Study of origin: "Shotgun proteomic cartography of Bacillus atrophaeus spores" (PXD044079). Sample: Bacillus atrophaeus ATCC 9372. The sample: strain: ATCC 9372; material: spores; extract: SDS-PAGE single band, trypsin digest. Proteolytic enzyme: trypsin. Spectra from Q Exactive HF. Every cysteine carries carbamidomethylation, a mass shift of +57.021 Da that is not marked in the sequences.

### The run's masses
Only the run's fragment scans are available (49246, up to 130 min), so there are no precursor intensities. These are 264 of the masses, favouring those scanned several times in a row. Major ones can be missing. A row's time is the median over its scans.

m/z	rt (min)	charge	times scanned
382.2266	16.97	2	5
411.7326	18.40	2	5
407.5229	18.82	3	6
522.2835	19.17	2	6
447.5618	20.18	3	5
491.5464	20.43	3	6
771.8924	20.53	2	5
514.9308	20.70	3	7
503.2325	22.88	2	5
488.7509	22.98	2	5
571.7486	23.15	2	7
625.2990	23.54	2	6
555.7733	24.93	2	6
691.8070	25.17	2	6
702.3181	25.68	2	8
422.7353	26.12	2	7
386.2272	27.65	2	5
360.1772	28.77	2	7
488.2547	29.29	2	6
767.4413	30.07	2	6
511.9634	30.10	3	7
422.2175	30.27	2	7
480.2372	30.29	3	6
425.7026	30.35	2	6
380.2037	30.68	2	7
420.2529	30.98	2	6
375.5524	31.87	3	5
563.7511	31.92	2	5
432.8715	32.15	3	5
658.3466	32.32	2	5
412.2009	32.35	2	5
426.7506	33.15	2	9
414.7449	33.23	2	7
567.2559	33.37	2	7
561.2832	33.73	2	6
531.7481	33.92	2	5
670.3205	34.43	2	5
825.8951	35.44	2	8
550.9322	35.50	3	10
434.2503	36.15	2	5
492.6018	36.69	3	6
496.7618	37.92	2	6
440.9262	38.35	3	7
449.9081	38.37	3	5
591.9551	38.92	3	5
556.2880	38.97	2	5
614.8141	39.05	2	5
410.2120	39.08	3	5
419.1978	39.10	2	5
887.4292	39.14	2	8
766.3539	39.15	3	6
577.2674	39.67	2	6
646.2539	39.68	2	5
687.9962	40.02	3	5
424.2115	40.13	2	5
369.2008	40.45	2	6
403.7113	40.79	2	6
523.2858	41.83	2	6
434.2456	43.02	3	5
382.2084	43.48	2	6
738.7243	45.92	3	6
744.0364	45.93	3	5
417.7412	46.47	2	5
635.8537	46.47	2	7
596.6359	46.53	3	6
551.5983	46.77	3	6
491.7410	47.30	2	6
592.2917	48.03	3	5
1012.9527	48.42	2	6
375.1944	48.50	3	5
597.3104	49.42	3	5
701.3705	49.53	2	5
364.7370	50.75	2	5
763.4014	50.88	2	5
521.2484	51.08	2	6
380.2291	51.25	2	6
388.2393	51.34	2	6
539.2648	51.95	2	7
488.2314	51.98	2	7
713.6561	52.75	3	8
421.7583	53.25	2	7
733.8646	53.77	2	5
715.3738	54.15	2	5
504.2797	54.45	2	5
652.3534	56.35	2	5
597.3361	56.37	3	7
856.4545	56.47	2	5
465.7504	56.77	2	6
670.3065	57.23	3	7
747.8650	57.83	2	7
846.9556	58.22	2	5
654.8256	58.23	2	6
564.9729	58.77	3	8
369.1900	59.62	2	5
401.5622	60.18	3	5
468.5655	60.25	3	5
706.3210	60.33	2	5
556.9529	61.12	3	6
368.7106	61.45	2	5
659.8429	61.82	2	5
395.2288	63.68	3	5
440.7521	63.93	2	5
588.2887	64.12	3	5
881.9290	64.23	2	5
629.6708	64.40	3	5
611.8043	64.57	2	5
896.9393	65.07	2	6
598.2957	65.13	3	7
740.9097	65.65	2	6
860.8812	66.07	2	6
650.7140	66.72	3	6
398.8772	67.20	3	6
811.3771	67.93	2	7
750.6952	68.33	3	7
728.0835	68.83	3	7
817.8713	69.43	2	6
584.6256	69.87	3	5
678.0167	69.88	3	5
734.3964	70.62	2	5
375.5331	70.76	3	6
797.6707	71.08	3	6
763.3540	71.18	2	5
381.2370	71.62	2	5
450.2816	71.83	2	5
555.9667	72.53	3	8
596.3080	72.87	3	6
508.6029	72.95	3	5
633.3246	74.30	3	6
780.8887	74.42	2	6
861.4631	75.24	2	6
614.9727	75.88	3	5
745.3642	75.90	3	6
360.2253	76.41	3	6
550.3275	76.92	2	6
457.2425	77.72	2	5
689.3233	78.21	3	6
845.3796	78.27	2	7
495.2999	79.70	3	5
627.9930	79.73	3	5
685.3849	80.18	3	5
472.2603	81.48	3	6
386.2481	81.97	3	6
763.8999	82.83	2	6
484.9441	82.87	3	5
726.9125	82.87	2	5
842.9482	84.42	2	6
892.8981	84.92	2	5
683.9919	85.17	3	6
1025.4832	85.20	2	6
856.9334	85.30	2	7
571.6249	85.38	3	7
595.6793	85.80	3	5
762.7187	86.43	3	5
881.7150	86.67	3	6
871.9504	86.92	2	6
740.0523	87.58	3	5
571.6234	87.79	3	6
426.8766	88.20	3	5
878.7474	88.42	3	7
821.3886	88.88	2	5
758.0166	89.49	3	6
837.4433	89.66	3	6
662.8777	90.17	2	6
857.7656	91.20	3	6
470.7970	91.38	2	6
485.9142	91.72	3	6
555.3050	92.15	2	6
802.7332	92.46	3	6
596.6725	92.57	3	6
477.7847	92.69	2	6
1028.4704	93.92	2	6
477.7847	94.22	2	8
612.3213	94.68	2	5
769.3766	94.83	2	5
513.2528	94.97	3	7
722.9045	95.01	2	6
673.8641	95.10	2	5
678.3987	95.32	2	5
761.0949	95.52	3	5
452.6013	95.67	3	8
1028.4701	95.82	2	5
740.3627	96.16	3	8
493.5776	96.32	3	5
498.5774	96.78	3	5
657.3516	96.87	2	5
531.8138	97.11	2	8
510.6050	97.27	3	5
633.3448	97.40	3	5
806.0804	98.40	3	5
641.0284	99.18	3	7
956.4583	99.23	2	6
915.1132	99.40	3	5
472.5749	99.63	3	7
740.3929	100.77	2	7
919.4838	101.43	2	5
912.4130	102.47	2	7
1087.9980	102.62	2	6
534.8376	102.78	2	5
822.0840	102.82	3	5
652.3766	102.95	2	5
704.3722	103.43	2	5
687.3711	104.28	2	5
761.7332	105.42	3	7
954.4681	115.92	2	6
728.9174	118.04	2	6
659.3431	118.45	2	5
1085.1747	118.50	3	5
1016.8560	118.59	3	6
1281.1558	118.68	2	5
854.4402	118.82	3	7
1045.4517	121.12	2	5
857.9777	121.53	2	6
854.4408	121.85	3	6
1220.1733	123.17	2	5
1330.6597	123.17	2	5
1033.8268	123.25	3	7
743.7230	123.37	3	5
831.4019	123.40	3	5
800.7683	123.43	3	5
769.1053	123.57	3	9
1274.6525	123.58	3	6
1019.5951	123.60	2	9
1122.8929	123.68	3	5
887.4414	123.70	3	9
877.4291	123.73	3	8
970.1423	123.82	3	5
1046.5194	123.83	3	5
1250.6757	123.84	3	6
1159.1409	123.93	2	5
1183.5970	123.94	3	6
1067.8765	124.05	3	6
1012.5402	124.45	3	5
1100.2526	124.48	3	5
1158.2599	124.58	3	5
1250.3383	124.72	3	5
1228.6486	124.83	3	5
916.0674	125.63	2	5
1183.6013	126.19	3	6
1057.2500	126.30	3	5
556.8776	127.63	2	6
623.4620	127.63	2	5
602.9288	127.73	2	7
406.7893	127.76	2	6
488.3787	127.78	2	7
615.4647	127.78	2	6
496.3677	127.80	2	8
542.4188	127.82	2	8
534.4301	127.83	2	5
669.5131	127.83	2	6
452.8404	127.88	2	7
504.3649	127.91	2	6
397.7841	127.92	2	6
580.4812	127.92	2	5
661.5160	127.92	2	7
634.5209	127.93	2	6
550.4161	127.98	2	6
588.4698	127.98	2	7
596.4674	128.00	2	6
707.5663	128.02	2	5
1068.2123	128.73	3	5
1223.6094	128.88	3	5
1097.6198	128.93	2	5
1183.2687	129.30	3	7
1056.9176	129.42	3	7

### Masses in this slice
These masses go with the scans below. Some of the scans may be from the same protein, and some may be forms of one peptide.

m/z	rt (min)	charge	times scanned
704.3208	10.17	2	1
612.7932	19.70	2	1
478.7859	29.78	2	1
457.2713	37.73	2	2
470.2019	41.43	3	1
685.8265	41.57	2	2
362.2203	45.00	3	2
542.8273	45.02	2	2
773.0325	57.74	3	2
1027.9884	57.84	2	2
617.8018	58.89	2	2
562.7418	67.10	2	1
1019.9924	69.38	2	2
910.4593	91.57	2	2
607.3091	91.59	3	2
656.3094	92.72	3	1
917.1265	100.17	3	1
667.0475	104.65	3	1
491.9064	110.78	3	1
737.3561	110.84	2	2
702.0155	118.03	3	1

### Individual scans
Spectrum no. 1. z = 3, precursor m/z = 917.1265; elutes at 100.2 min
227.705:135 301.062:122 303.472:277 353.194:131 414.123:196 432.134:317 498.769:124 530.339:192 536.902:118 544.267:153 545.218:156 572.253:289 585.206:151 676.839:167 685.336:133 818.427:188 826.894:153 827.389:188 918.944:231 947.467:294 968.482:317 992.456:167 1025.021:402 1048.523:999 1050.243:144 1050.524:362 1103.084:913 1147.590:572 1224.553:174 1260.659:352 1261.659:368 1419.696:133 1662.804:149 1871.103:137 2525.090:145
Plausible peptides:
1. DDSNIGVIVLAGAGDKAFCSGGDQKVR | fairly high
Annotation:
227.705 135 unknown
301.062 122 unknown
303.472 277 unknown
353.194 131 unknown
414.123 196 b4-18
432.134 317 b4
498.769 124 unknown
530.339 192 y4
536.902 118 unknown
544.267 153 unknown
545.218 156 b5
572.253 289 unknown
585.206 151 b6-17
676.839 167 y12^2+
685.336 133 unknown
818.427 188 unknown
826.894 153 y16^2+
827.389 188 y16^2+ 13C
918.944 231 y18^2+
947.467 294 unknown
968.482 317 y19^2+
992.456 167 unknown
1025.021 402 y20^2+
1048.523 999 unknown
1050.243 144 unknown
1050.524 362 unknown
1103.084 913 y22^2+
1147.590 572 unknown
1224.553 174 unknown
1260.659 352 unknown
1261.659 368 unknown
1419.696 133 unknown
1662.804 149 unknown
1871.103 137 unknown
2525.090 145 unknown
Further peaks fit a co-eluting peptide: IEDDVLVTEEGATALTR (2+), giving 572.253 [b5], 685.336 [b6], 818.427 [y8], 1048.523 [y10], 1147.590 [y11]

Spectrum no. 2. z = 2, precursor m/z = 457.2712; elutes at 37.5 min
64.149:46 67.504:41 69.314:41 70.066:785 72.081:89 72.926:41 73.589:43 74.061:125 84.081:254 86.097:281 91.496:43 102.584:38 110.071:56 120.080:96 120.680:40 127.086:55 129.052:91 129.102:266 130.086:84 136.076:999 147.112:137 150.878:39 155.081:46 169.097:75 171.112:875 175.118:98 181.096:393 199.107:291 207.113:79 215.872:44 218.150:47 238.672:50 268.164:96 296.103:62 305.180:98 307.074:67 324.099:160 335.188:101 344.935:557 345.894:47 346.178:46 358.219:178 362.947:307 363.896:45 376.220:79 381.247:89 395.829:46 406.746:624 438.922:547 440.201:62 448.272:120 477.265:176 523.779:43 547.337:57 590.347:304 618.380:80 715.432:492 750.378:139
Plausible peptides:
1. TPPAVISTK | high
Annotation:
64.149 46 unknown
67.504 41 unknown
69.314 41 unknown
70.066 785 imm(P)
72.081 89 imm(V)
72.926 41 unknown
73.589 43 unknown
74.061 125 a1
84.081 254 imm(K-17)
86.097 281 imm(L/I)
91.496 43 unknown
102.584 38 unknown
110.071 56 unknown
120.080 96 unknown
120.680 40 unknown
127.086 55 unknown
129.052 91 unknown
129.102 266 y1-18
130.086 84 y1-17
136.076 999 unknown
147.112 137 y1
150.878 39 unknown
155.081 46 unknown
169.097 75 internal PA
171.112 875 a2
175.118 98 unknown
181.096 393 b2-18
199.107 291 b2
207.113 79 unknown
215.872 44 unknown
218.150 47 unknown
238.672 50 unknown
268.164 96 a3
296.103 62 unknown
305.180 98 unknown
307.074 67 unknown
324.099 160 unknown
335.188 101 y3
344.935 557 unknown
345.894 47 unknown
346.178 46 unknown
358.219 178 y7^2+
362.947 307 unknown
363.896 45 unknown
376.220 79 unknown
381.247 89 internal PAVI
395.829 46 unknown
406.746 624 y8^2+
438.922 547 unknown
440.201 62 unknown
448.272 120 y4
477.265 176 unknown
523.779 43 unknown
547.337 57 y5
590.347 304 unknown
618.380 80 y6
715.432 492 y7
750.378 139 unknown
Further peaks fit a co-eluting peptide: YCLTASAK (2+), giving 218.150 [y2], 305.180 [y3], 324.099 [b2], 376.220 [y4], 477.265 [y5], 590.347 [y6], 750.378 [y7]

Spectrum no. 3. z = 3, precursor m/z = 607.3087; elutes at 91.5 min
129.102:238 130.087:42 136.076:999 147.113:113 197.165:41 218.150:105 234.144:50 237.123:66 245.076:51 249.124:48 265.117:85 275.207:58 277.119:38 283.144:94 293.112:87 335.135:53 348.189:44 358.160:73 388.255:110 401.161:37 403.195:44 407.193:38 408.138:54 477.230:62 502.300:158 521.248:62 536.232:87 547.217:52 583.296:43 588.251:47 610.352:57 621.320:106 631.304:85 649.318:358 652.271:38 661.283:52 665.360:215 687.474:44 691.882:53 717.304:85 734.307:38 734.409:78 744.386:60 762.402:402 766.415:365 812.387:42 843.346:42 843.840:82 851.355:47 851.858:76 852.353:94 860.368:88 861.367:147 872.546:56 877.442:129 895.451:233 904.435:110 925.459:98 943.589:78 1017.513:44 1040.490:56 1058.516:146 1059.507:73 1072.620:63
Plausible peptides:
1. KYDEILYETYNGIAK | high
Annotation:
129.102 238 y1-18
130.087 42 y1-17
136.076 999 imm(Y)
147.113 113 y1
197.165 41 unknown
218.150 105 y2
234.144 50 unknown
237.123 66 internal TY-28
245.076 51 internal DE
249.124 48 unknown
265.117 85 internal TY
275.207 58 unknown
277.119 38 unknown
283.144 94 unknown
293.112 87 internal YE
335.135 53 internal YNG
348.189 44 unknown
358.160 73 internal DEI
388.255 110 y4
401.161 37 unknown
403.195 44 unknown
407.193 38 b3
408.138 54 internal YDE
477.230 62 unknown
502.300 158 y5
521.248 62 y9-17^2+
536.232 87 b4
547.217 52 unknown
583.296 43 unknown
588.251 47 unknown
610.352 57 unknown
621.320 106 a5
631.304 85 b5-18
649.318 358 b5
652.271 38 unknown
661.283 52 unknown
665.360 215 y6
687.474 44 unknown
691.882 53 unknown
717.304 85 unknown
734.307 38 unknown
734.409 78 a6
744.386 60 b6-18
762.402 402 b6
766.415 365 y7
812.387 42 unknown
843.346 42 unknown
843.840 82 unknown
851.355 47 unknown
851.858 76 unknown
852.353 94 unknown
860.368 88 unknown
861.367 147 unknown
872.546 56 unknown
877.442 129 y8-18
895.451 233 y8
904.435 110 unknown
925.459 98 b7
943.589 78 unknown
1017.513 44 unknown
1040.490 56 y9-18
1058.516 146 y9
1059.507 73 unknown
1072.620 63 unknown

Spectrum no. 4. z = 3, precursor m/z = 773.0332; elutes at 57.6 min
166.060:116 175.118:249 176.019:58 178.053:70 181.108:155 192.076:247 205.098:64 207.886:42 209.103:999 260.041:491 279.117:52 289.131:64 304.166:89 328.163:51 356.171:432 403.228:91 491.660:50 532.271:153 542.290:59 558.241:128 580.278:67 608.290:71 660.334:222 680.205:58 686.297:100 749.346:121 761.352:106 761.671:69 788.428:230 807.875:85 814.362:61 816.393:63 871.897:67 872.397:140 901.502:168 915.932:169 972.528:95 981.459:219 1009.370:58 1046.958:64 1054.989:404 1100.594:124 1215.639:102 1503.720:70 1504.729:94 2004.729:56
Plausible peptides:
1. AHFMAQQCQDQALKQELDR | high
Annotation:
166.060 116 unknown
175.118 249 y1
176.019 58 unknown
178.053 70 unknown
181.108 155 a2
192.076 247 unknown
205.098 64 unknown
207.886 42 unknown
209.103 999 b2
260.041 491 unknown
279.117 52 internal FM
289.131 64 unknown
304.166 89 unknown
328.163 51 internal AQQ
356.171 432 b3
403.228 91 y3
491.660 50 unknown
532.271 153 y4
542.290 59 y9-17^2+
558.241 128 b5
580.278 67 unknown
608.290 71 unknown
660.334 222 y5
680.205 58 unknown
686.297 100 b6
749.346 121 y18^3+
761.352 106 unknown
761.671 69 unknown
788.428 230 y6
807.875 85 y13-17^2+
814.362 61 b7
816.393 63 y13^2+
871.897 67 y14-17^2+
872.397 140 y14-17^2+ 13C
901.502 168 y7
915.932 169 y15^2+
972.528 95 y8
981.459 219 y16^2+
1009.370 58 unknown
1046.958 64 unknown
1054.989 404 y17^2+
1100.594 124 y9
1215.639 102 y10
1503.720 70 y12
1504.729 94 y12 13C
2004.729 56 unknown

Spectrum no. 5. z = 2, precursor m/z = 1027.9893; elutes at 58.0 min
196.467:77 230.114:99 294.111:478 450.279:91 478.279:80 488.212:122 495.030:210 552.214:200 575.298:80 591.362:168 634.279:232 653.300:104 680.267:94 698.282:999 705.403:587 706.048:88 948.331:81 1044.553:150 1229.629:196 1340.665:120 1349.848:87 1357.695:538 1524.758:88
Plausible peptides:
1. ILNHLNPNQGQQPSGYM(+15.99)Q | fairly high
Annotation:
196.467 77 unknown
230.114 99 y2-64
294.111 478 y2
450.279 91 a4
478.279 80 b4
488.212 122 unknown
495.030 210 unknown
552.214 200 internal PSGYM(+15.99)
575.298 80 unknown
591.362 168 b5
634.279 232 y6-64
653.300 104 internal PNQGQQ
680.267 94 y6-18
698.282 999 y6
705.403 587 b6
706.048 88 unknown
948.331 81 unknown
1044.553 150 b9
1229.629 196 b11
1340.665 120 b12-17
1349.848 87 unknown
1357.695 538 b12
1524.758 88 b14-17

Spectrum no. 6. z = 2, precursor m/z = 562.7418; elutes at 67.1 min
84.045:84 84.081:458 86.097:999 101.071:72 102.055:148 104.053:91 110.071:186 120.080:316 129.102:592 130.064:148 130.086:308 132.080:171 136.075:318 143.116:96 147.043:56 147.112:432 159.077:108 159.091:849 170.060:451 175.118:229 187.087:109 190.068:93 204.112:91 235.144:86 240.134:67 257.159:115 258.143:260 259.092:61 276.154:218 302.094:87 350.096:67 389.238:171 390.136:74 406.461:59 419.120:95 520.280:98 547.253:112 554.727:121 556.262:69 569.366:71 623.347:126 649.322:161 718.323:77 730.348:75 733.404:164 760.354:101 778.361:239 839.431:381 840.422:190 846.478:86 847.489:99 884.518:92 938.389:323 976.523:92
Plausible peptides:
1. WCEEMLEK | high
Annotation:
84.045 84 imm(E-18)
84.081 458 imm(K-17)
86.097 999 imm(L/I)
101.071 72 unknown
102.055 148 imm(E)
104.053 91 imm(M)
110.071 186 unknown
120.080 316 unknown
129.102 592 y1-18
130.064 148 unknown
130.086 308 y1-17
132.080 171 unknown
136.075 318 unknown
143.116 96 unknown
147.043 56 unknown
147.112 432 y1
159.077 108 unknown
159.091 849 imm(W)
170.060 451 unknown
175.118 229 unknown
187.087 109 unknown
190.068 93 unknown
204.112 91 unknown
235.144 86 unknown
240.134 67 unknown
257.159 115 unknown
258.143 260 y2-18
259.092 61 internal EE
276.154 218 y2
302.094 87 unknown
350.096 67 unknown
389.238 171 y3
390.136 74 unknown
406.461 59 unknown
419.120 95 internal CEE
520.280 98 y4
547.253 112 unknown
554.727 121 unknown
556.262 69 unknown
569.366 71 unknown
623.347 126 unknown
649.322 161 y5
718.323 77 unknown
730.348 75 unknown
733.404 164 unknown
760.354 101 y6-18
778.361 239 y6
839.431 381 unknown
840.422 190 unknown
846.478 86 unknown
847.489 99 unknown
884.518 92 unknown
938.389 323 y7
976.523 92 unknown

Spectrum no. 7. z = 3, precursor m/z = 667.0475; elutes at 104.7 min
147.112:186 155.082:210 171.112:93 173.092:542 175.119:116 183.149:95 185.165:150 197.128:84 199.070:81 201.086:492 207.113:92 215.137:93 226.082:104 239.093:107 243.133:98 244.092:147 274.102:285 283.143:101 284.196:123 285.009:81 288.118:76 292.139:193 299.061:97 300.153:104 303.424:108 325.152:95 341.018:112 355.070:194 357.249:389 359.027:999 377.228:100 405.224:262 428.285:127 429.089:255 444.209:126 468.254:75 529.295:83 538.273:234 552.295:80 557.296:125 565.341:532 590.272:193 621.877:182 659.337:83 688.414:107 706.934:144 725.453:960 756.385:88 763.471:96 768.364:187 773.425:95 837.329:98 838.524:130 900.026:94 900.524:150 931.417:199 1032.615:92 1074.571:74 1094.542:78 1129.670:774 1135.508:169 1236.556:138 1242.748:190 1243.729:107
Plausible peptides:
1. AESGELGILPGHIPTVAPLK | high
Annotation:
147.112 186 y1
155.082 210 internal PG
171.112 93 internal LG
173.092 542 a2
175.119 116 unknown
183.149 95 unknown
185.165 150 unknown
197.128 84 unknown
199.070 81 unknown
201.086 492 b2
207.113 92 unknown
215.137 93 internal EL-28
226.082 104 unknown
239.093 107 unknown
243.133 98 internal EL
244.092 147 unknown
274.102 285 internal ESG
283.143 101 unknown
284.196 123 internal LGI
285.009 81 unknown
288.118 76 b3
292.139 193 internal PGH
299.061 97 unknown
300.153 104 internal GEL
303.424 108 unknown
325.152 95 unknown
341.018 112 unknown
355.070 194 unknown
357.249 389 y3
359.027 999 unknown
377.228 100 unknown
405.224 262 internal LPGH
428.285 127 y4
429.089 255 unknown
444.209 126 unknown
468.254 75 unknown
529.295 83 unknown
538.273 234 unknown
552.295 80 unknown
557.296 125 unknown
565.341 532 y11^2+
590.272 193 unknown
621.877 182 y12^2+
659.337 83 unknown
688.414 107 unknown
706.934 144 y14^2+
725.453 960 y7
756.385 88 unknown
763.471 96 y15^2+
768.364 187 unknown
773.425 95 unknown
837.329 98 unknown
838.524 130 y8
900.026 94 y18^2+
900.524 150 y18^2+ 13C
931.417 199 unknown
1032.615 92 y10
1074.571 74 unknown
1094.542 78 unknown
1129.670 774 y11
1135.508 169 unknown
1236.556 138 unknown
1242.748 190 y12
1243.729 107 unknown
Further peaks fit a co-eluting peptide: ENVFYLTGFYTEPHER (3+), giving 175.119 [y1], 244.092 [b2], 538.273 [y4], 768.364 [y6], 931.417 [y7], 1135.508 [y9], 1236.556 [y10]

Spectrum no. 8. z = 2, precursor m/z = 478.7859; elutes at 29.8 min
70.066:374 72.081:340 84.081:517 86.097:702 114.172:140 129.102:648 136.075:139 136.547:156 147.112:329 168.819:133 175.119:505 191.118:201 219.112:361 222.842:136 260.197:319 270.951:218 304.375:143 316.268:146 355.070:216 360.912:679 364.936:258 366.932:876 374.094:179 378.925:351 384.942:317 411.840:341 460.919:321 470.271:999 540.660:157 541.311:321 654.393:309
Plausible peptides:
1. RAELALQR | high
Annotation:
70.066 374 unknown
72.081 340 unknown
84.081 517 unknown
86.097 702 imm(L/I)
114.172 140 unknown
129.102 648 unknown
136.075 139 unknown
136.547 156 unknown
147.112 329 unknown
168.819 133 unknown
175.119 505 y1
191.118 201 unknown
219.112 361 unknown
222.842 136 unknown
260.197 319 unknown
270.951 218 unknown
304.375 143 unknown
316.268 146 unknown
355.070 216 unknown
360.912 679 unknown
364.936 258 unknown
366.932 876 unknown
374.094 179 unknown
378.925 351 unknown
384.942 317 unknown
411.840 341 unknown
460.919 321 unknown
470.271 999 b4
540.660 157 unknown
541.311 321 b5
654.393 309 b6

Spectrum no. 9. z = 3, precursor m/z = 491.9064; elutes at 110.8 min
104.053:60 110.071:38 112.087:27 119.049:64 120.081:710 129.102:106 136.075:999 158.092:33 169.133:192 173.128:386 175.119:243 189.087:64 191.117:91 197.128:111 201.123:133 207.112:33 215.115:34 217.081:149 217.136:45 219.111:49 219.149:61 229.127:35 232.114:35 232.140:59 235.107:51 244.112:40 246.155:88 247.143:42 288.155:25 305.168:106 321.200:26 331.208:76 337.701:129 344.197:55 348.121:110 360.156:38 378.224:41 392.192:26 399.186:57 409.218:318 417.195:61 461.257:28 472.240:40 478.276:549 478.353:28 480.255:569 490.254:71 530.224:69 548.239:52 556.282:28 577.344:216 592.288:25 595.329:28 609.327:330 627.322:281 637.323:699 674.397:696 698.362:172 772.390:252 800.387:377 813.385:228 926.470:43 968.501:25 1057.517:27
Plausible peptides:
1. TVSEMIDAFAYAR | high
Annotation:
104.053 60 imm(M)
110.071 38 unknown
112.087 27 imm(R-17)
119.049 64 unknown
120.081 710 imm(F)
129.102 106 unknown
136.075 999 imm(Y)
158.092 33 y1-17
169.133 192 unknown
173.128 386 a2
175.119 243 y1
189.087 64 internal SE-28
191.117 91 internal AF-28
197.128 111 unknown
201.123 133 b2
207.112 33 internal AY-28
215.115 34 unknown
217.081 149 internal SE
217.136 45 unknown
219.111 49 internal AF
219.149 61 unknown
229.127 35 y2-17
232.114 35 unknown
232.140 59 unknown
235.107 51 internal AY
244.112 40 unknown
246.155 88 y2
247.143 42 unknown
288.155 25 b3
305.168 106 unknown
321.200 26 unknown
331.208 76 unknown
337.701 129 unknown
344.197 55 unknown
348.121 110 internal SEM
360.156 38 internal MID
378.224 41 unknown
392.192 26 y3-17
399.186 57 b4-18
409.218 318 y3
417.195 61 b4
461.257 28 unknown
472.240 40 unknown
478.276 549 unknown
478.353 28 unknown
480.255 569 y4
490.254 71 unknown
530.224 69 b5-18
548.239 52 b5
556.282 28 unknown
577.344 216 unknown
592.288 25 unknown
595.329 28 unknown
609.327 330 unknown
627.322 281 y5
637.323 699 unknown
674.397 696 unknown
698.362 172 y6
772.390 252 unknown
800.387 377 unknown
813.385 228 y7
926.470 43 y8
968.501 25 unknown
1057.517 27 y9
Further peaks fit a co-eluting peptide: RFWFYPVFVGR (3+), giving 232.140 [y2], 331.208 [y3], 478.276 [y4], 490.254 [b3], 577.344 [y5], 637.323 [b4], 674.397 [y6], 800.387 [b5]

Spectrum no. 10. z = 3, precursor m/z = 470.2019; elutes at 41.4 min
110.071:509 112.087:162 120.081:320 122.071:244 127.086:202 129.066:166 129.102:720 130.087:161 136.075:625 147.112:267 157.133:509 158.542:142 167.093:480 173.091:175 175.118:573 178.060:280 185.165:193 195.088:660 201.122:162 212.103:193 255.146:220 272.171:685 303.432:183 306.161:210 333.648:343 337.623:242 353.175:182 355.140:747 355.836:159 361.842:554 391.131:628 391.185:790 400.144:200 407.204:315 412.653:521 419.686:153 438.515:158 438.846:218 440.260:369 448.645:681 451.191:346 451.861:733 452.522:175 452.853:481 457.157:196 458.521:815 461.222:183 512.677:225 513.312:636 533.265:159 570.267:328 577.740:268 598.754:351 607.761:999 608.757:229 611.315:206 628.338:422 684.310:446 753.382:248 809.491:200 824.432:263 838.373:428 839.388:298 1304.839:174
Plausible peptides:
1. GHGGYVGDDQIPR with a calcium ion in place of two protons (+37.947 Da); the site is not settled | fairly high
Annotation:
110.071 509 imm(H)
112.087 162 imm(R-17)
120.081 320 unknown
122.071 244 unknown
127.086 202 unknown
129.066 166 unknown
129.102 720 unknown
130.087 161 unknown
136.075 625 imm(Y)
147.112 267 unknown
157.133 509 unknown
158.542 142 unknown
167.093 480 a2
173.091 175 unknown
175.118 573 y1
178.060 280 unknown
185.165 193 unknown
195.088 660 b2
201.122 162 unknown
212.103 193 unknown
255.146 220 y2-17
272.171 685 y2
303.432 183 unknown
306.161 210 y5-17^2+
333.648 343 unknown
337.623 242 unknown
353.175 182 unknown
355.140 747 unknown
355.836 159 unknown
361.842 554 unknown
391.131 628 b8^2+
391.185 790 unknown
400.144 200 unknown
407.204 315 unknown
412.653 521 unknown
419.686 153 unknown
438.515 158 unknown
438.846 218 unknown
440.260 369 unknown
448.645 681 b9^2+
451.191 346 y12^3+
451.861 733 unknown
452.522 175 unknown
452.853 481 unknown
457.157 196 unknown
458.521 815 unknown
461.222 183 unknown
512.677 225 b10^2+
513.312 636 y4
533.265 159 unknown
570.267 328 unknown
577.740 268 unknown
598.754 351 y11-18^2+
607.761 999 y11^2+
608.757 229 unknown
611.315 206 y5-17
628.338 422 y5
684.310 446 unknown
753.382 248 unknown
809.491 200 unknown
824.432 263 unknown
838.373 428 unknown
839.388 298 unknown
1304.839 174 unknown

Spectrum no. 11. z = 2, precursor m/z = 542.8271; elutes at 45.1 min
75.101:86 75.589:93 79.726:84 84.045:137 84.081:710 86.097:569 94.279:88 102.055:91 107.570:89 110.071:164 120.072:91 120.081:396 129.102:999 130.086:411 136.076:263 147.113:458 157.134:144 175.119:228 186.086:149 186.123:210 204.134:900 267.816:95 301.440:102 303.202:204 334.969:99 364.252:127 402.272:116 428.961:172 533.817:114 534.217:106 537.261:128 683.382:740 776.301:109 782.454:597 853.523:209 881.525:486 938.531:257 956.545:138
Plausible peptides:
1. ALNRLDVVGK | fairly high
Annotation:
75.101 86 unknown
75.589 93 unknown
79.726 84 unknown
84.045 137 unknown
84.081 710 imm(K-17)
86.097 569 imm(L/I)
94.279 88 unknown
102.055 91 unknown
107.570 89 unknown
110.071 164 unknown
120.072 91 unknown
120.081 396 unknown
129.102 999 y1-18
130.086 411 y1-17
136.076 263 unknown
147.113 458 y1
157.134 144 a2
175.119 228 unknown
186.086 149 unknown
186.123 210 y2-18
204.134 900 y2
267.816 95 unknown
301.440 102 unknown
303.202 204 y3
334.969 99 unknown
364.252 127 unknown
402.272 116 y4
428.961 172 unknown
533.817 114 prec-18^2+
534.217 106 unknown
537.261 128 unknown
683.382 740 b6
776.301 109 unknown
782.454 597 b7
853.523 209 a8
881.525 486 b8
938.531 257 b9
956.545 138 unknown

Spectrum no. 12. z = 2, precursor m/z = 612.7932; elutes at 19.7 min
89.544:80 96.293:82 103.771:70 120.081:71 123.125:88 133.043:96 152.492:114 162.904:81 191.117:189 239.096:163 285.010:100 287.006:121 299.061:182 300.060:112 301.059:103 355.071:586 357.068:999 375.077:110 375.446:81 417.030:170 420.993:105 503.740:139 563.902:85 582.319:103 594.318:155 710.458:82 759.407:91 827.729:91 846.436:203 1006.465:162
Plausible peptides:
1. AFCSGGDQKVR | fairly high
Annotation:
89.544 80 unknown
96.293 82 unknown
103.771 70 unknown
120.081 71 imm(F)
123.125 88 unknown
133.043 96 imm(C(cam))
152.492 114 unknown
162.904 81 unknown
191.117 189 a2
239.096 163 unknown
285.010 100 unknown
287.006 121 unknown
299.061 182 unknown
300.060 112 unknown
301.059 103 unknown
355.071 586 unknown
357.068 999 unknown
375.077 110 unknown
375.446 81 unknown
417.030 170 unknown
420.993 105 unknown
503.740 139 y9^2+
563.902 85 unknown
582.319 103 unknown
594.318 155 unknown
710.458 82 unknown
759.407 91 y7
827.729 91 unknown
846.436 203 y8
1006.465 162 y9

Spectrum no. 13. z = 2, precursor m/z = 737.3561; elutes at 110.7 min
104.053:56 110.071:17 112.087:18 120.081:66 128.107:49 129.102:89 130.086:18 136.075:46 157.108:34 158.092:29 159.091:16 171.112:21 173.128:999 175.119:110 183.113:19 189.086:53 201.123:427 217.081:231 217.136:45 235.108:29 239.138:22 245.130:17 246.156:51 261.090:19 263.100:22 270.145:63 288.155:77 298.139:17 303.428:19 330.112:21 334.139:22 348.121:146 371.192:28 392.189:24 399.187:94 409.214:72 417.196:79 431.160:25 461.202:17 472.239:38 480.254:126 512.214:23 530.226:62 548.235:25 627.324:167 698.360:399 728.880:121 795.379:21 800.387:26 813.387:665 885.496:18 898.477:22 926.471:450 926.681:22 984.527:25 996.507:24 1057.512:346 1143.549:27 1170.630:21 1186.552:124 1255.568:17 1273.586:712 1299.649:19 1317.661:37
The same neutral mass as scan 9, in a different charge state and at about the same time. The peaks in common include that scan's y2, y3, y4, y5, y6, y7, y8 and y9.
Plausible peptides:
1. TVSEMIDAFAYAR | high
Annotation:
104.053 56 imm(M)
110.071 17 unknown
112.087 18 imm(R-17)
120.081 66 imm(F)
128.107 49 unknown
129.102 89 unknown
130.086 18 unknown
136.075 46 imm(Y)
157.108 34 y1-18
158.092 29 y1-17
159.091 16 unknown
171.112 21 unknown
173.128 999 a2
175.119 110 y1
183.113 19 b2-18
189.086 53 internal SE-28
201.123 427 b2
217.081 231 internal SE
217.136 45 internal MI-28
235.108 29 internal AY
239.138 22 unknown
245.130 17 internal MI
246.156 51 y2
261.090 19 internal EM
263.100 22 unknown
270.145 63 b3-18
288.155 77 b3
298.139 17 unknown
303.428 19 unknown
330.112 21 internal SEM-18
334.139 22 internal DAF
348.121 146 internal SEM
371.192 28 unknown
392.189 24 y3-17
399.187 94 b4-18
409.214 72 y3
417.196 79 b4
431.160 25 unknown
461.202 17 internal SEMI
472.239 38 unknown
480.254 126 y4
512.214 23 unknown
530.226 62 b5-18
548.235 25 b5
627.324 167 y5
698.360 399 y6
728.880 121 unknown
795.379 21 y7-18
800.387 26 unknown
813.387 665 y7
885.496 18 unknown
898.477 22 unknown
926.471 450 y8
926.681 22 unknown
984.527 25 unknown
996.507 24 unknown
1057.512 346 y9
1143.549 27 unknown
1170.630 21 unknown
1186.552 124 y10
1255.568 17 y11-18
1273.586 712 y11
1299.649 19 unknown
1317.661 37 unknown

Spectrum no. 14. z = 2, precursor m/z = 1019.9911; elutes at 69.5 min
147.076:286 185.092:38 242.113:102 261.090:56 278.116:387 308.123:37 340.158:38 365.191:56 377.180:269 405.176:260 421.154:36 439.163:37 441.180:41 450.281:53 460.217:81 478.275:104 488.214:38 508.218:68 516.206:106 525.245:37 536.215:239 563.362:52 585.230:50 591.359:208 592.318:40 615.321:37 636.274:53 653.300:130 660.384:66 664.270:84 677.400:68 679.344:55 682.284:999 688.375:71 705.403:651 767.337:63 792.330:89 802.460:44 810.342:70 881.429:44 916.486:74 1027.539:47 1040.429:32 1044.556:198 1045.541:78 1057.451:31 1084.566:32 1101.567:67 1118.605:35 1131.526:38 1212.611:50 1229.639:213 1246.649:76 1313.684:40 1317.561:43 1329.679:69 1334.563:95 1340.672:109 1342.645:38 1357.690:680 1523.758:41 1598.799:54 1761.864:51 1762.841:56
Compared with scan 5, this peptide measures about 16.00 Da lighter. The peaks in common include scan 5's b4, b5, b6, b9, b11 and b12. Moved by the same mass: that scan's y2 to 278.116, y6 to 682.284.
Plausible peptides:
1. ILNHLNPNQGQQPSGYMQ | high
Annotation:
147.076 286 y1
185.092 38 internal PS
242.113 102 internal PSG
261.090 56 y2-17
278.116 387 y2
308.123 37 internal SGY
340.158 38 internal PNQ
365.191 56 internal LNH
377.180 269 unknown
405.176 260 internal PSGY
421.154 36 unknown
439.163 37 internal SGYM
441.180 41 y3
450.281 53 a4
460.217 81 unknown
478.275 104 b4
488.214 38 unknown
508.218 68 unknown
516.206 106 unknown
525.245 37 unknown
536.215 239 internal PSGYM
563.362 52 a5
585.230 50 y5
591.359 208 b5
592.318 40 unknown
615.321 37 b11^2+
636.274 53 unknown
653.300 130 internal PNQGQQ
660.384 66 unknown
664.270 84 y6-18
677.400 68 unknown
679.344 55 b12^2+
682.284 999 y6
688.375 71 b6-17
705.403 651 b6
767.337 63 unknown
792.330 89 y7-18
802.460 44 b7
810.342 70 y7
881.429 44 b16^2+
916.486 74 b8
1027.539 47 b9-17
1040.429 32 unknown
1044.556 198 b9
1045.541 78 unknown
1057.451 31 unknown
1084.566 32 b10-17
1101.567 67 b10
1118.605 35 unknown
1131.526 38 unknown
1212.611 50 b11-17
1229.639 213 b11
1246.649 76 unknown
1313.684 40 unknown
1317.561 43 y12-17
1329.679 69 unknown
1334.563 95 y12
1340.672 109 b12-17
1342.645 38 unknown
1357.690 680 b12
1523.758 41 b14-18
1598.799 54 b15
1761.864 51 b16
1762.841 56 unknown

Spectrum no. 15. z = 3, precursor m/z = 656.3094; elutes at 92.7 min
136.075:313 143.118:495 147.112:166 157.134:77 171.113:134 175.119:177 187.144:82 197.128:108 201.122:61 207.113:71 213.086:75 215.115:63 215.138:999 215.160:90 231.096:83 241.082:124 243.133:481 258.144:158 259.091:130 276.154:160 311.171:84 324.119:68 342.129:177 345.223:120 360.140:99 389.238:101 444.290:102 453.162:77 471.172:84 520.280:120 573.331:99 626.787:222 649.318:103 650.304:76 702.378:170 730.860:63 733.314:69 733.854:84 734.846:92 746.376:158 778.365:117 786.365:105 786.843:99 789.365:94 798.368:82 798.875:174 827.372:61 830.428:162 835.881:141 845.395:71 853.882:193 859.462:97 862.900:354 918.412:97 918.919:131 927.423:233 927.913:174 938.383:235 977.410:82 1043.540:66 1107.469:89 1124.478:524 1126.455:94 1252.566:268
Relative to scan 6, the neutral mass is about 842.44 Da heavier. The peaks in common include scan 6's y1, y2, y3, y4, y5, y6 and y7.
Plausible peptides:
1. LEEETIKWCEEMLEK | high
Annotation:
136.075 313 unknown
143.118 495 unknown
147.112 166 y1
157.134 77 unknown
171.113 134 unknown
175.119 177 unknown
187.144 82 unknown
197.128 108 unknown
201.122 61 unknown
207.113 71 unknown
213.086 75 internal ET-18
215.115 63 unknown
215.138 999 a2
215.160 90 unknown
231.096 83 internal ET
241.082 124 internal EE-18
243.133 481 b2
258.144 158 y2-18
259.091 130 internal EE
276.154 160 y2
311.171 84 unknown
324.119 68 unknown
342.129 177 internal EET-18
345.223 120 unknown
360.140 99 internal EET
389.238 101 y3
444.290 102 unknown
453.162 77 unknown
471.172 84 unknown
520.280 120 y4
573.331 99 unknown
626.787 222 y9^2+
649.318 103 y5
650.304 76 prec-18^3+
702.378 170 unknown
730.860 63 unknown
733.314 69 unknown
733.854 84 y11^2+
734.846 92 unknown
746.376 158 unknown
778.365 117 y6
786.365 105 unknown
786.843 99 unknown
789.365 94 y12-18^2+
798.368 82 y12^2+
798.875 174 unknown
827.372 61 unknown
830.428 162 unknown
835.881 141 unknown
845.395 71 unknown
853.882 193 y13-18^2+
859.462 97 unknown
862.900 354 y13^2+
918.412 97 y14-18^2+
918.919 131 y14-18^2+ 13C
927.423 233 y14^2+
927.913 174 unknown
938.383 235 y7
977.410 82 unknown
1043.540 66 unknown
1107.469 89 unknown
1124.478 524 y8
1126.455 94 unknown
1252.566 268 y9

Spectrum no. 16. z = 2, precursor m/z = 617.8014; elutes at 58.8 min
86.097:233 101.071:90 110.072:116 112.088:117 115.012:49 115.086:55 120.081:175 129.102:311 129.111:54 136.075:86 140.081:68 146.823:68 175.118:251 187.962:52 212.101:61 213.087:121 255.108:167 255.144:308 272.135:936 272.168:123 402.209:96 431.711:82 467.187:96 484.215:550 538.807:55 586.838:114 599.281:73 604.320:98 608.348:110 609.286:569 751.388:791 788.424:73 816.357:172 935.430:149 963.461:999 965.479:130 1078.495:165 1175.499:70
Plausible peptides:
1. RDPDFGQFPR | high
Annotation:
86.097 233 unknown
101.071 90 imm(Q)
110.072 116 unknown
112.088 117 imm(R-17)
115.012 49 unknown
115.086 55 unknown
120.081 175 imm(F)
129.102 311 unknown
129.111 54 a1
136.075 86 unknown
140.081 68 unknown
146.823 68 unknown
175.118 251 y1
187.962 52 unknown
212.101 61 unknown
213.087 121 internal DP
255.108 167 b2-17
255.144 308 y2-17
272.135 936 b2
272.168 123 y2
402.209 96 y3-17
431.711 82 unknown
467.187 96 b4-17
484.215 550 b4
538.807 55 unknown
586.838 114 unknown
599.281 73 unknown
604.320 98 y5
608.348 110 unknown
609.286 569 prec-17^2+
751.388 791 y6
788.424 73 unknown
816.357 172 b7
935.430 149 unknown
963.461 999 y8
965.479 130 unknown
1078.495 165 y9
1175.499 70 unknown

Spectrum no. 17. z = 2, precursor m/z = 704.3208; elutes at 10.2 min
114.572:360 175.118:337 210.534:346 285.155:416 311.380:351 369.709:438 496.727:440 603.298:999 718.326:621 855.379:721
Plausible peptides:
1. VGQMHHDHYQR | high
Annotation:
114.572 360 unknown
175.118 337 y1
210.534 346 unknown
285.155 416 b3
311.380 351 unknown
369.709 438 unknown
496.727 440 y7^2+
603.298 999 y4
718.326 621 y5
855.379 721 y6

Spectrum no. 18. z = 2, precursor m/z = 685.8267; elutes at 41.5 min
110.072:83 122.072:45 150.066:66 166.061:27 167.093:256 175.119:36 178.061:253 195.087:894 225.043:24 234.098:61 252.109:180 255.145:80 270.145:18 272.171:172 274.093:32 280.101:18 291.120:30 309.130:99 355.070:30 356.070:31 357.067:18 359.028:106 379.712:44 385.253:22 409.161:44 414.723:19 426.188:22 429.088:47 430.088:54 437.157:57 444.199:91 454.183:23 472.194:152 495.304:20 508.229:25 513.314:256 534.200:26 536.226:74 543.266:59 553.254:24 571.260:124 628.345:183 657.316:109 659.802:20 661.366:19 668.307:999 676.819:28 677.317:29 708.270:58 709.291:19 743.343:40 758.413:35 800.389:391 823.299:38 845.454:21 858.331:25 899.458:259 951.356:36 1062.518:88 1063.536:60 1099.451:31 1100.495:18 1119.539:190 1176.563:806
Relative to scan 10, the neutral mass is about 37.95 Da lighter. Recurring here: that scan's b2, y1, y2, y4 and y5.
Plausible peptides:
1. GHGGYVGDDQIPR | high
Annotation:
110.072 83 imm(H)
122.072 45 unknown
150.066 66 unknown
166.061 27 unknown
167.093 256 a2
175.119 36 y1
178.061 253 unknown
195.087 894 b2
225.043 24 unknown
234.098 61 b3-18
252.109 180 b3
255.145 80 y2-17
270.145 18 unknown
272.171 172 y2
274.093 32 unknown
280.101 18 unknown
291.120 30 b4-18
309.130 99 b4
355.070 30 unknown
356.070 31 unknown
357.067 18 unknown
359.028 106 unknown
379.712 44 unknown
385.253 22 y3
409.161 44 unknown
414.723 19 unknown
426.188 22 unknown
429.088 47 unknown
430.088 54 unknown
437.157 57 unknown
444.199 91 a5
454.183 23 b5-18
472.194 152 b5
495.304 20 y4-18
508.229 25 unknown
513.314 256 y4
534.200 26 unknown
536.226 74 unknown
543.266 59 a6
553.254 24 b6-18
571.260 124 b6
628.345 183 y5
657.316 109 y12^2+
659.802 20 unknown
661.366 19 unknown
668.307 999 unknown
676.819 28 prec-18^2+
677.317 29 prec-17^2+
708.270 58 unknown
709.291 19 unknown
743.343 40 unknown
758.413 35 unknown
800.389 391 y7
823.299 38 unknown
845.454 21 unknown
858.331 25 b9
899.458 259 y8
951.356 36 unknown
1062.518 88 y9
1063.536 60 unknown
1099.451 31 unknown
1100.495 18 unknown
1119.539 190 y10
1176.563 806 y11

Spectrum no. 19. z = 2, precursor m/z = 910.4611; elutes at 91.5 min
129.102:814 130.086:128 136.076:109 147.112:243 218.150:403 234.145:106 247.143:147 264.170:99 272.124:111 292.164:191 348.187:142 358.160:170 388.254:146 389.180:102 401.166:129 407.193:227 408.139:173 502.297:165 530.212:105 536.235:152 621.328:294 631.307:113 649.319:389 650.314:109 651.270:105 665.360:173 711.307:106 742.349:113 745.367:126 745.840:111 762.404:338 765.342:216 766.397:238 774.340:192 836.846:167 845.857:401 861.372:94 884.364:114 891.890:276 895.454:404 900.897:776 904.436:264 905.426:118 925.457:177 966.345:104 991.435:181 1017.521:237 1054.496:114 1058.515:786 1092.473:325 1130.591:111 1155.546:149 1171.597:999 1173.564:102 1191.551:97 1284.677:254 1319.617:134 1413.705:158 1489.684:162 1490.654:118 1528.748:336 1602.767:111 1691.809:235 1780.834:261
The same neutral mass as scan 3, at another charge and at about the same time. The peaks in common include scan 3's y1, y2, y4, y5, y6, y7, y8 and y9.
Plausible peptides:
1. KYDEILYETYNGIAK | high
Annotation:
129.102 814 y1-18
130.086 128 y1-17
136.076 109 imm(Y)
147.112 243 y1
218.150 403 y2
234.145 106 unknown
247.143 147 unknown
264.170 99 a2
272.124 111 unknown
292.164 191 b2
348.187 142 unknown
358.160 170 internal DEI
388.254 146 y4
389.180 102 b3-18
401.166 129 unknown
407.193 227 b3
408.139 173 internal YDE
502.297 165 y5
530.212 105 unknown
536.235 152 b4
621.328 294 unknown
631.307 113 b5-18
649.319 389 b5
650.314 109 unknown
651.270 105 unknown
665.360 173 y6
711.307 106 unknown
742.349 113 unknown
745.367 126 b6-17
745.840 111 unknown
762.404 338 b6
765.342 216 unknown
766.397 238 y7
774.340 192 unknown
836.846 167 unknown
845.857 401 unknown
861.372 94 unknown
884.364 114 unknown
891.890 276 unknown
895.454 404 y8
900.897 776 unknown
904.436 264 unknown
905.426 118 unknown
925.457 177 b7
966.345 104 unknown
991.435 181 unknown
1017.521 237 unknown
1054.496 114 b8
1058.515 786 y9
1092.473 325 unknown
1130.591 111 unknown
1155.546 149 b9
1171.597 999 y10
1173.564 102 unknown
1191.551 97 unknown
1284.677 254 y11
1319.617 134 unknown
1413.705 158 y12
1489.684 162 b12
1490.654 118 unknown
1528.748 336 y13
1602.767 111 b13
1691.809 235 y14
1780.834 261 unknown

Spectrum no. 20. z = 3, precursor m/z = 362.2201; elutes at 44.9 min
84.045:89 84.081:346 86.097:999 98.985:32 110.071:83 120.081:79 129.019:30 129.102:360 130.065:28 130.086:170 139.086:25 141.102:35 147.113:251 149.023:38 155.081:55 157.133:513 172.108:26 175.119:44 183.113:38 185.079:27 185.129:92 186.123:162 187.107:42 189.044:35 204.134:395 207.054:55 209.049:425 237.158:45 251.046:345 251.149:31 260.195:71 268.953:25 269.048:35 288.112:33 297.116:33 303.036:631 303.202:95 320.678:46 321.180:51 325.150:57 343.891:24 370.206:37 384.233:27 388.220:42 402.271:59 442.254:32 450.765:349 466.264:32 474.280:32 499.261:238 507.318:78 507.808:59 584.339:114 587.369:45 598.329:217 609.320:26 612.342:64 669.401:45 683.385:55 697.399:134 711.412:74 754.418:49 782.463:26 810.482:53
The same neutral mass as scan 11, in a different charge state and at about the same time. Shared peaks include scan 11's b6, y1, y2, y3 and y4.
Plausible peptides:
1. ALNRLDVVGK | high
Annotation:
84.045 89 unknown
84.081 346 imm(K-17)
86.097 999 imm(L/I)
98.985 32 unknown
110.071 83 unknown
120.081 79 unknown
129.019 30 unknown
129.102 360 y1-18
130.065 28 unknown
130.086 170 y1-17
139.086 25 unknown
141.102 35 unknown
147.113 251 y1
149.023 38 unknown
155.081 55 unknown
157.133 513 a2
172.108 26 unknown
175.119 44 unknown
183.113 38 unknown
185.079 27 unknown
185.129 92 b2
186.123 162 y2-18
187.107 42 y2-17
189.044 35 unknown
204.134 395 y2
207.054 55 unknown
209.049 425 unknown
237.158 45 unknown
251.046 345 unknown
251.149 31 unknown
260.195 71 unknown
268.953 25 unknown
269.048 35 unknown
288.112 33 unknown
297.116 33 unknown
303.036 631 unknown
303.202 95 y3
320.678 46 unknown
321.180 51 unknown
325.150 57 unknown
343.891 24 unknown
370.206 37 unknown
384.233 27 internal LNR
388.220 42 unknown
402.271 59 y4
442.254 32 y8-17^2+
450.765 349 y8^2+
466.264 32 unknown
474.280 32 unknown
499.261 238 internal NRLD
507.318 78 unknown
507.808 59 unknown
584.339 114 unknown
587.369 45 unknown
598.329 217 unknown
609.320 26 unknown
612.342 64 unknown
669.401 45 unknown
683.385 55 b6
697.399 134 unknown
711.412 74 unknown
754.418 49 unknown
782.463 26 unknown
810.482 53 unknown

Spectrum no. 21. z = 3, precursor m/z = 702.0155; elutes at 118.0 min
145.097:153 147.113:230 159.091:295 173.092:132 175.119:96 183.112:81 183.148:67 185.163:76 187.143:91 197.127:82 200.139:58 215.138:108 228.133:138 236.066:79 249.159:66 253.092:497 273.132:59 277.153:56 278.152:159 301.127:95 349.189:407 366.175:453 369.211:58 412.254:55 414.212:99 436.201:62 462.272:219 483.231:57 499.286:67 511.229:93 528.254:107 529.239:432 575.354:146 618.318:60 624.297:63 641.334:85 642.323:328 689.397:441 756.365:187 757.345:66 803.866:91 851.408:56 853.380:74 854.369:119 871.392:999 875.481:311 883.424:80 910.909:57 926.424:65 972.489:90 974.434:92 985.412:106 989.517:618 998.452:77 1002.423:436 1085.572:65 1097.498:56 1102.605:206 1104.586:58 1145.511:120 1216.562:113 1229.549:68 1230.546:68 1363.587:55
Plausible peptides:
1. DHLYLNDMLNWNLIAMK | high
Annotation:
145.097 153 unknown
147.113 230 y1
159.091 295 imm(W)
173.092 132 unknown
175.119 96 unknown
183.112 81 unknown
183.148 67 unknown
185.163 76 unknown
187.143 91 unknown
197.127 82 unknown
200.139 58 internal LN-28
215.138 108 unknown
228.133 138 internal LN
236.066 79 unknown
249.159 66 internal LY-28
253.092 497 b2
273.132 59 internal NW-28
277.153 56 internal LY
278.152 159 y2
301.127 95 internal NW
349.189 407 y3
366.175 453 b3
369.211 58 unknown
412.254 55 internal NLIA
414.212 99 internal HLY
436.201 62 b7^2+
462.272 219 y4
483.231 57 unknown
499.286 67 unknown
511.229 93 b4-18
528.254 107 internal LNWN
529.239 432 b4
575.354 146 y5
618.318 60 unknown
624.297 63 unknown
641.334 85 unknown
642.323 328 b5
689.397 441 y6
756.365 187 b6
757.345 66 unknown
803.866 91 unknown
851.408 56 unknown
853.380 74 b7-18
854.369 119 b7-17
871.392 999 b7
875.481 311 y7
883.424 80 unknown
910.909 57 unknown
926.424 65 unknown
972.489 90 y8-17
974.434 92 a8
985.412 106 b8-17
989.517 618 y8
998.452 77 unknown
1002.423 436 b8
1085.572 65 y9-17
1097.498 56 b9-18
1102.605 206 y9
1104.586 58 unknown
1145.511 120 unknown
1216.562 113 unknown
1229.549 68 b10
1230.546 68 b10 13C
1363.587 55 unknown

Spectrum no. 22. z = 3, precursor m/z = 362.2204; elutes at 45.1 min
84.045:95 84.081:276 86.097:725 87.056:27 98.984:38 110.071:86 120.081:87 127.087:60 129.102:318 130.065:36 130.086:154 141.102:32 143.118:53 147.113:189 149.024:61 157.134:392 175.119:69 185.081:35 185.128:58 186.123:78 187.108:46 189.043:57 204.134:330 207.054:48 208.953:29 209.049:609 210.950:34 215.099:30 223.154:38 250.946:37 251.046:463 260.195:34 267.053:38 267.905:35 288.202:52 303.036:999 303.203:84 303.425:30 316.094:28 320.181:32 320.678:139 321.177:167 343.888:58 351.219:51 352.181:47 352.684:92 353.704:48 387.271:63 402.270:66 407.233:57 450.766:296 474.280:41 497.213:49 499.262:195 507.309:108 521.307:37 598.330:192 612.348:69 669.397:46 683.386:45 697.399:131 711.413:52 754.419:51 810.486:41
Same neutral mass as scan 11, at another charge and at about the same time. Recurring here: that scan's b6, y1, y2, y3 and y4.
Plausible peptides:
1. ALNRLDVVGK | high
Annotation:
84.045 95 unknown
84.081 276 imm(K-17)
86.097 725 imm(L/I)
87.056 27 imm(N)
98.984 38 unknown
110.071 86 unknown
120.081 87 unknown
127.087 60 unknown
129.102 318 y1-18
130.065 36 unknown
130.086 154 y1-17
141.102 32 unknown
143.118 53 unknown
147.113 189 y1
149.024 61 unknown
157.134 392 a2
175.119 69 unknown
185.081 35 unknown
185.128 58 b2
186.123 78 y2-18
187.108 46 y2-17
189.043 57 unknown
204.134 330 y2
207.054 48 unknown
208.953 29 unknown
209.049 609 unknown
210.950 34 unknown
215.099 30 unknown
223.154 38 unknown
250.946 37 unknown
251.046 463 unknown
260.195 34 unknown
267.053 38 unknown
267.905 35 unknown
288.202 52 unknown
303.036 999 unknown
303.203 84 y3
303.425 30 unknown
316.094 28 unknown
320.181 32 unknown
320.678 139 unknown
321.177 167 unknown
343.888 58 unknown
351.219 51 unknown
352.181 47 unknown
352.684 92 unknown
353.704 48 unknown
387.271 63 unknown
402.270 66 y4
407.233 57 unknown
450.766 296 y8^2+
474.280 41 unknown
497.213 49 unknown
499.262 195 internal NRLD
507.309 108 y9^2+
521.307 37 unknown
598.330 192 unknown
612.348 69 unknown
669.397 46 unknown
683.386 45 b6
697.399 131 unknown
711.413 52 unknown
754.419 51 unknown
810.486 41 unknown

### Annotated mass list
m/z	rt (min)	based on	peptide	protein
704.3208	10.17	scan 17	VGQMHHDHYQR	Spore coat protein (A0ABM5M180)
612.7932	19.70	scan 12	AFCSGGDQKVR	menB
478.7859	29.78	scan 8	RAELALQR	atpC
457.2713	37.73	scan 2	TPPAVISTK	Spore coat protein (A0ABM5M180)
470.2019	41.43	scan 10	GHGGYVGDDQIPR, carrying a calcium ion in place of two protons (+37.947 Da) at an undetermined site	menB
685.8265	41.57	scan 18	GHGGYVGDDQIPR	menB
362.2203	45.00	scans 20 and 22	ALNRLDVVGK	atpC
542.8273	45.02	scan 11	ALNRLDVVGK	atpC
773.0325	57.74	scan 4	AHFMAQQCQDQALKQELDR	Spore coat protein (A0ABM5M180)
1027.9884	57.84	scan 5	ILNHLNPNQGQQPSGYM(+15.99)Q	Spore coat protein (A0ABM5M180)
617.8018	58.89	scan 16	RDPDFGQFPR	menB
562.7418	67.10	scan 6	WCEEMLEK	menB
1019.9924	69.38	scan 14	ILNHLNPNQGQQPSGYMQ	Spore coat protein (A0ABM5M180)
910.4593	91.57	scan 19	KYDEILYETYNGIAK	menB
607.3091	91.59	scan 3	KYDEILYETYNGIAK	menB
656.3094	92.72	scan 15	LEEETIKWCEEMLEK	menB
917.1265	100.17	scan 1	DDSNIGVIVLAGAGDKAFCSGGDQKVR	menB
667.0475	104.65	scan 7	AESGELGILPGHIPTVAPLK	atpC
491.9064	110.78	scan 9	TVSEMIDAFAYAR	menB
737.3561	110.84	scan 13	TVSEMIDAFAYAR	menB
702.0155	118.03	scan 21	DHLYLNDMLNWNLIAMK	Spore coat protein (A0ABM5M180)

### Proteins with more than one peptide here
- Scans 1, 3, 6, 9, 10, 12, 13, 15, 16, 18 and 19: 8 peptides of 1,4-dihydroxy-2-naphthoyl-CoA synthase (menB, A0ABN3ZE98). These scans cover residues 10-24, 40-92, 197-211 and 261-270 of its 272 residues.
- Scans 2, 4, 5, 14, 17 and 21: 5 peptides of Spore coat protein (BATR1942_14355, A0ABM5M180). These scans cover residues 11-36 and 38-85 of its 85 residues.
- Scans 7, 8, 11, 20 and 22: 3 peptides of ATP synthase epsilon chain (atpC, A0ABM5M298). These scans cover residues 27-46 and 115-132 of its 132 residues.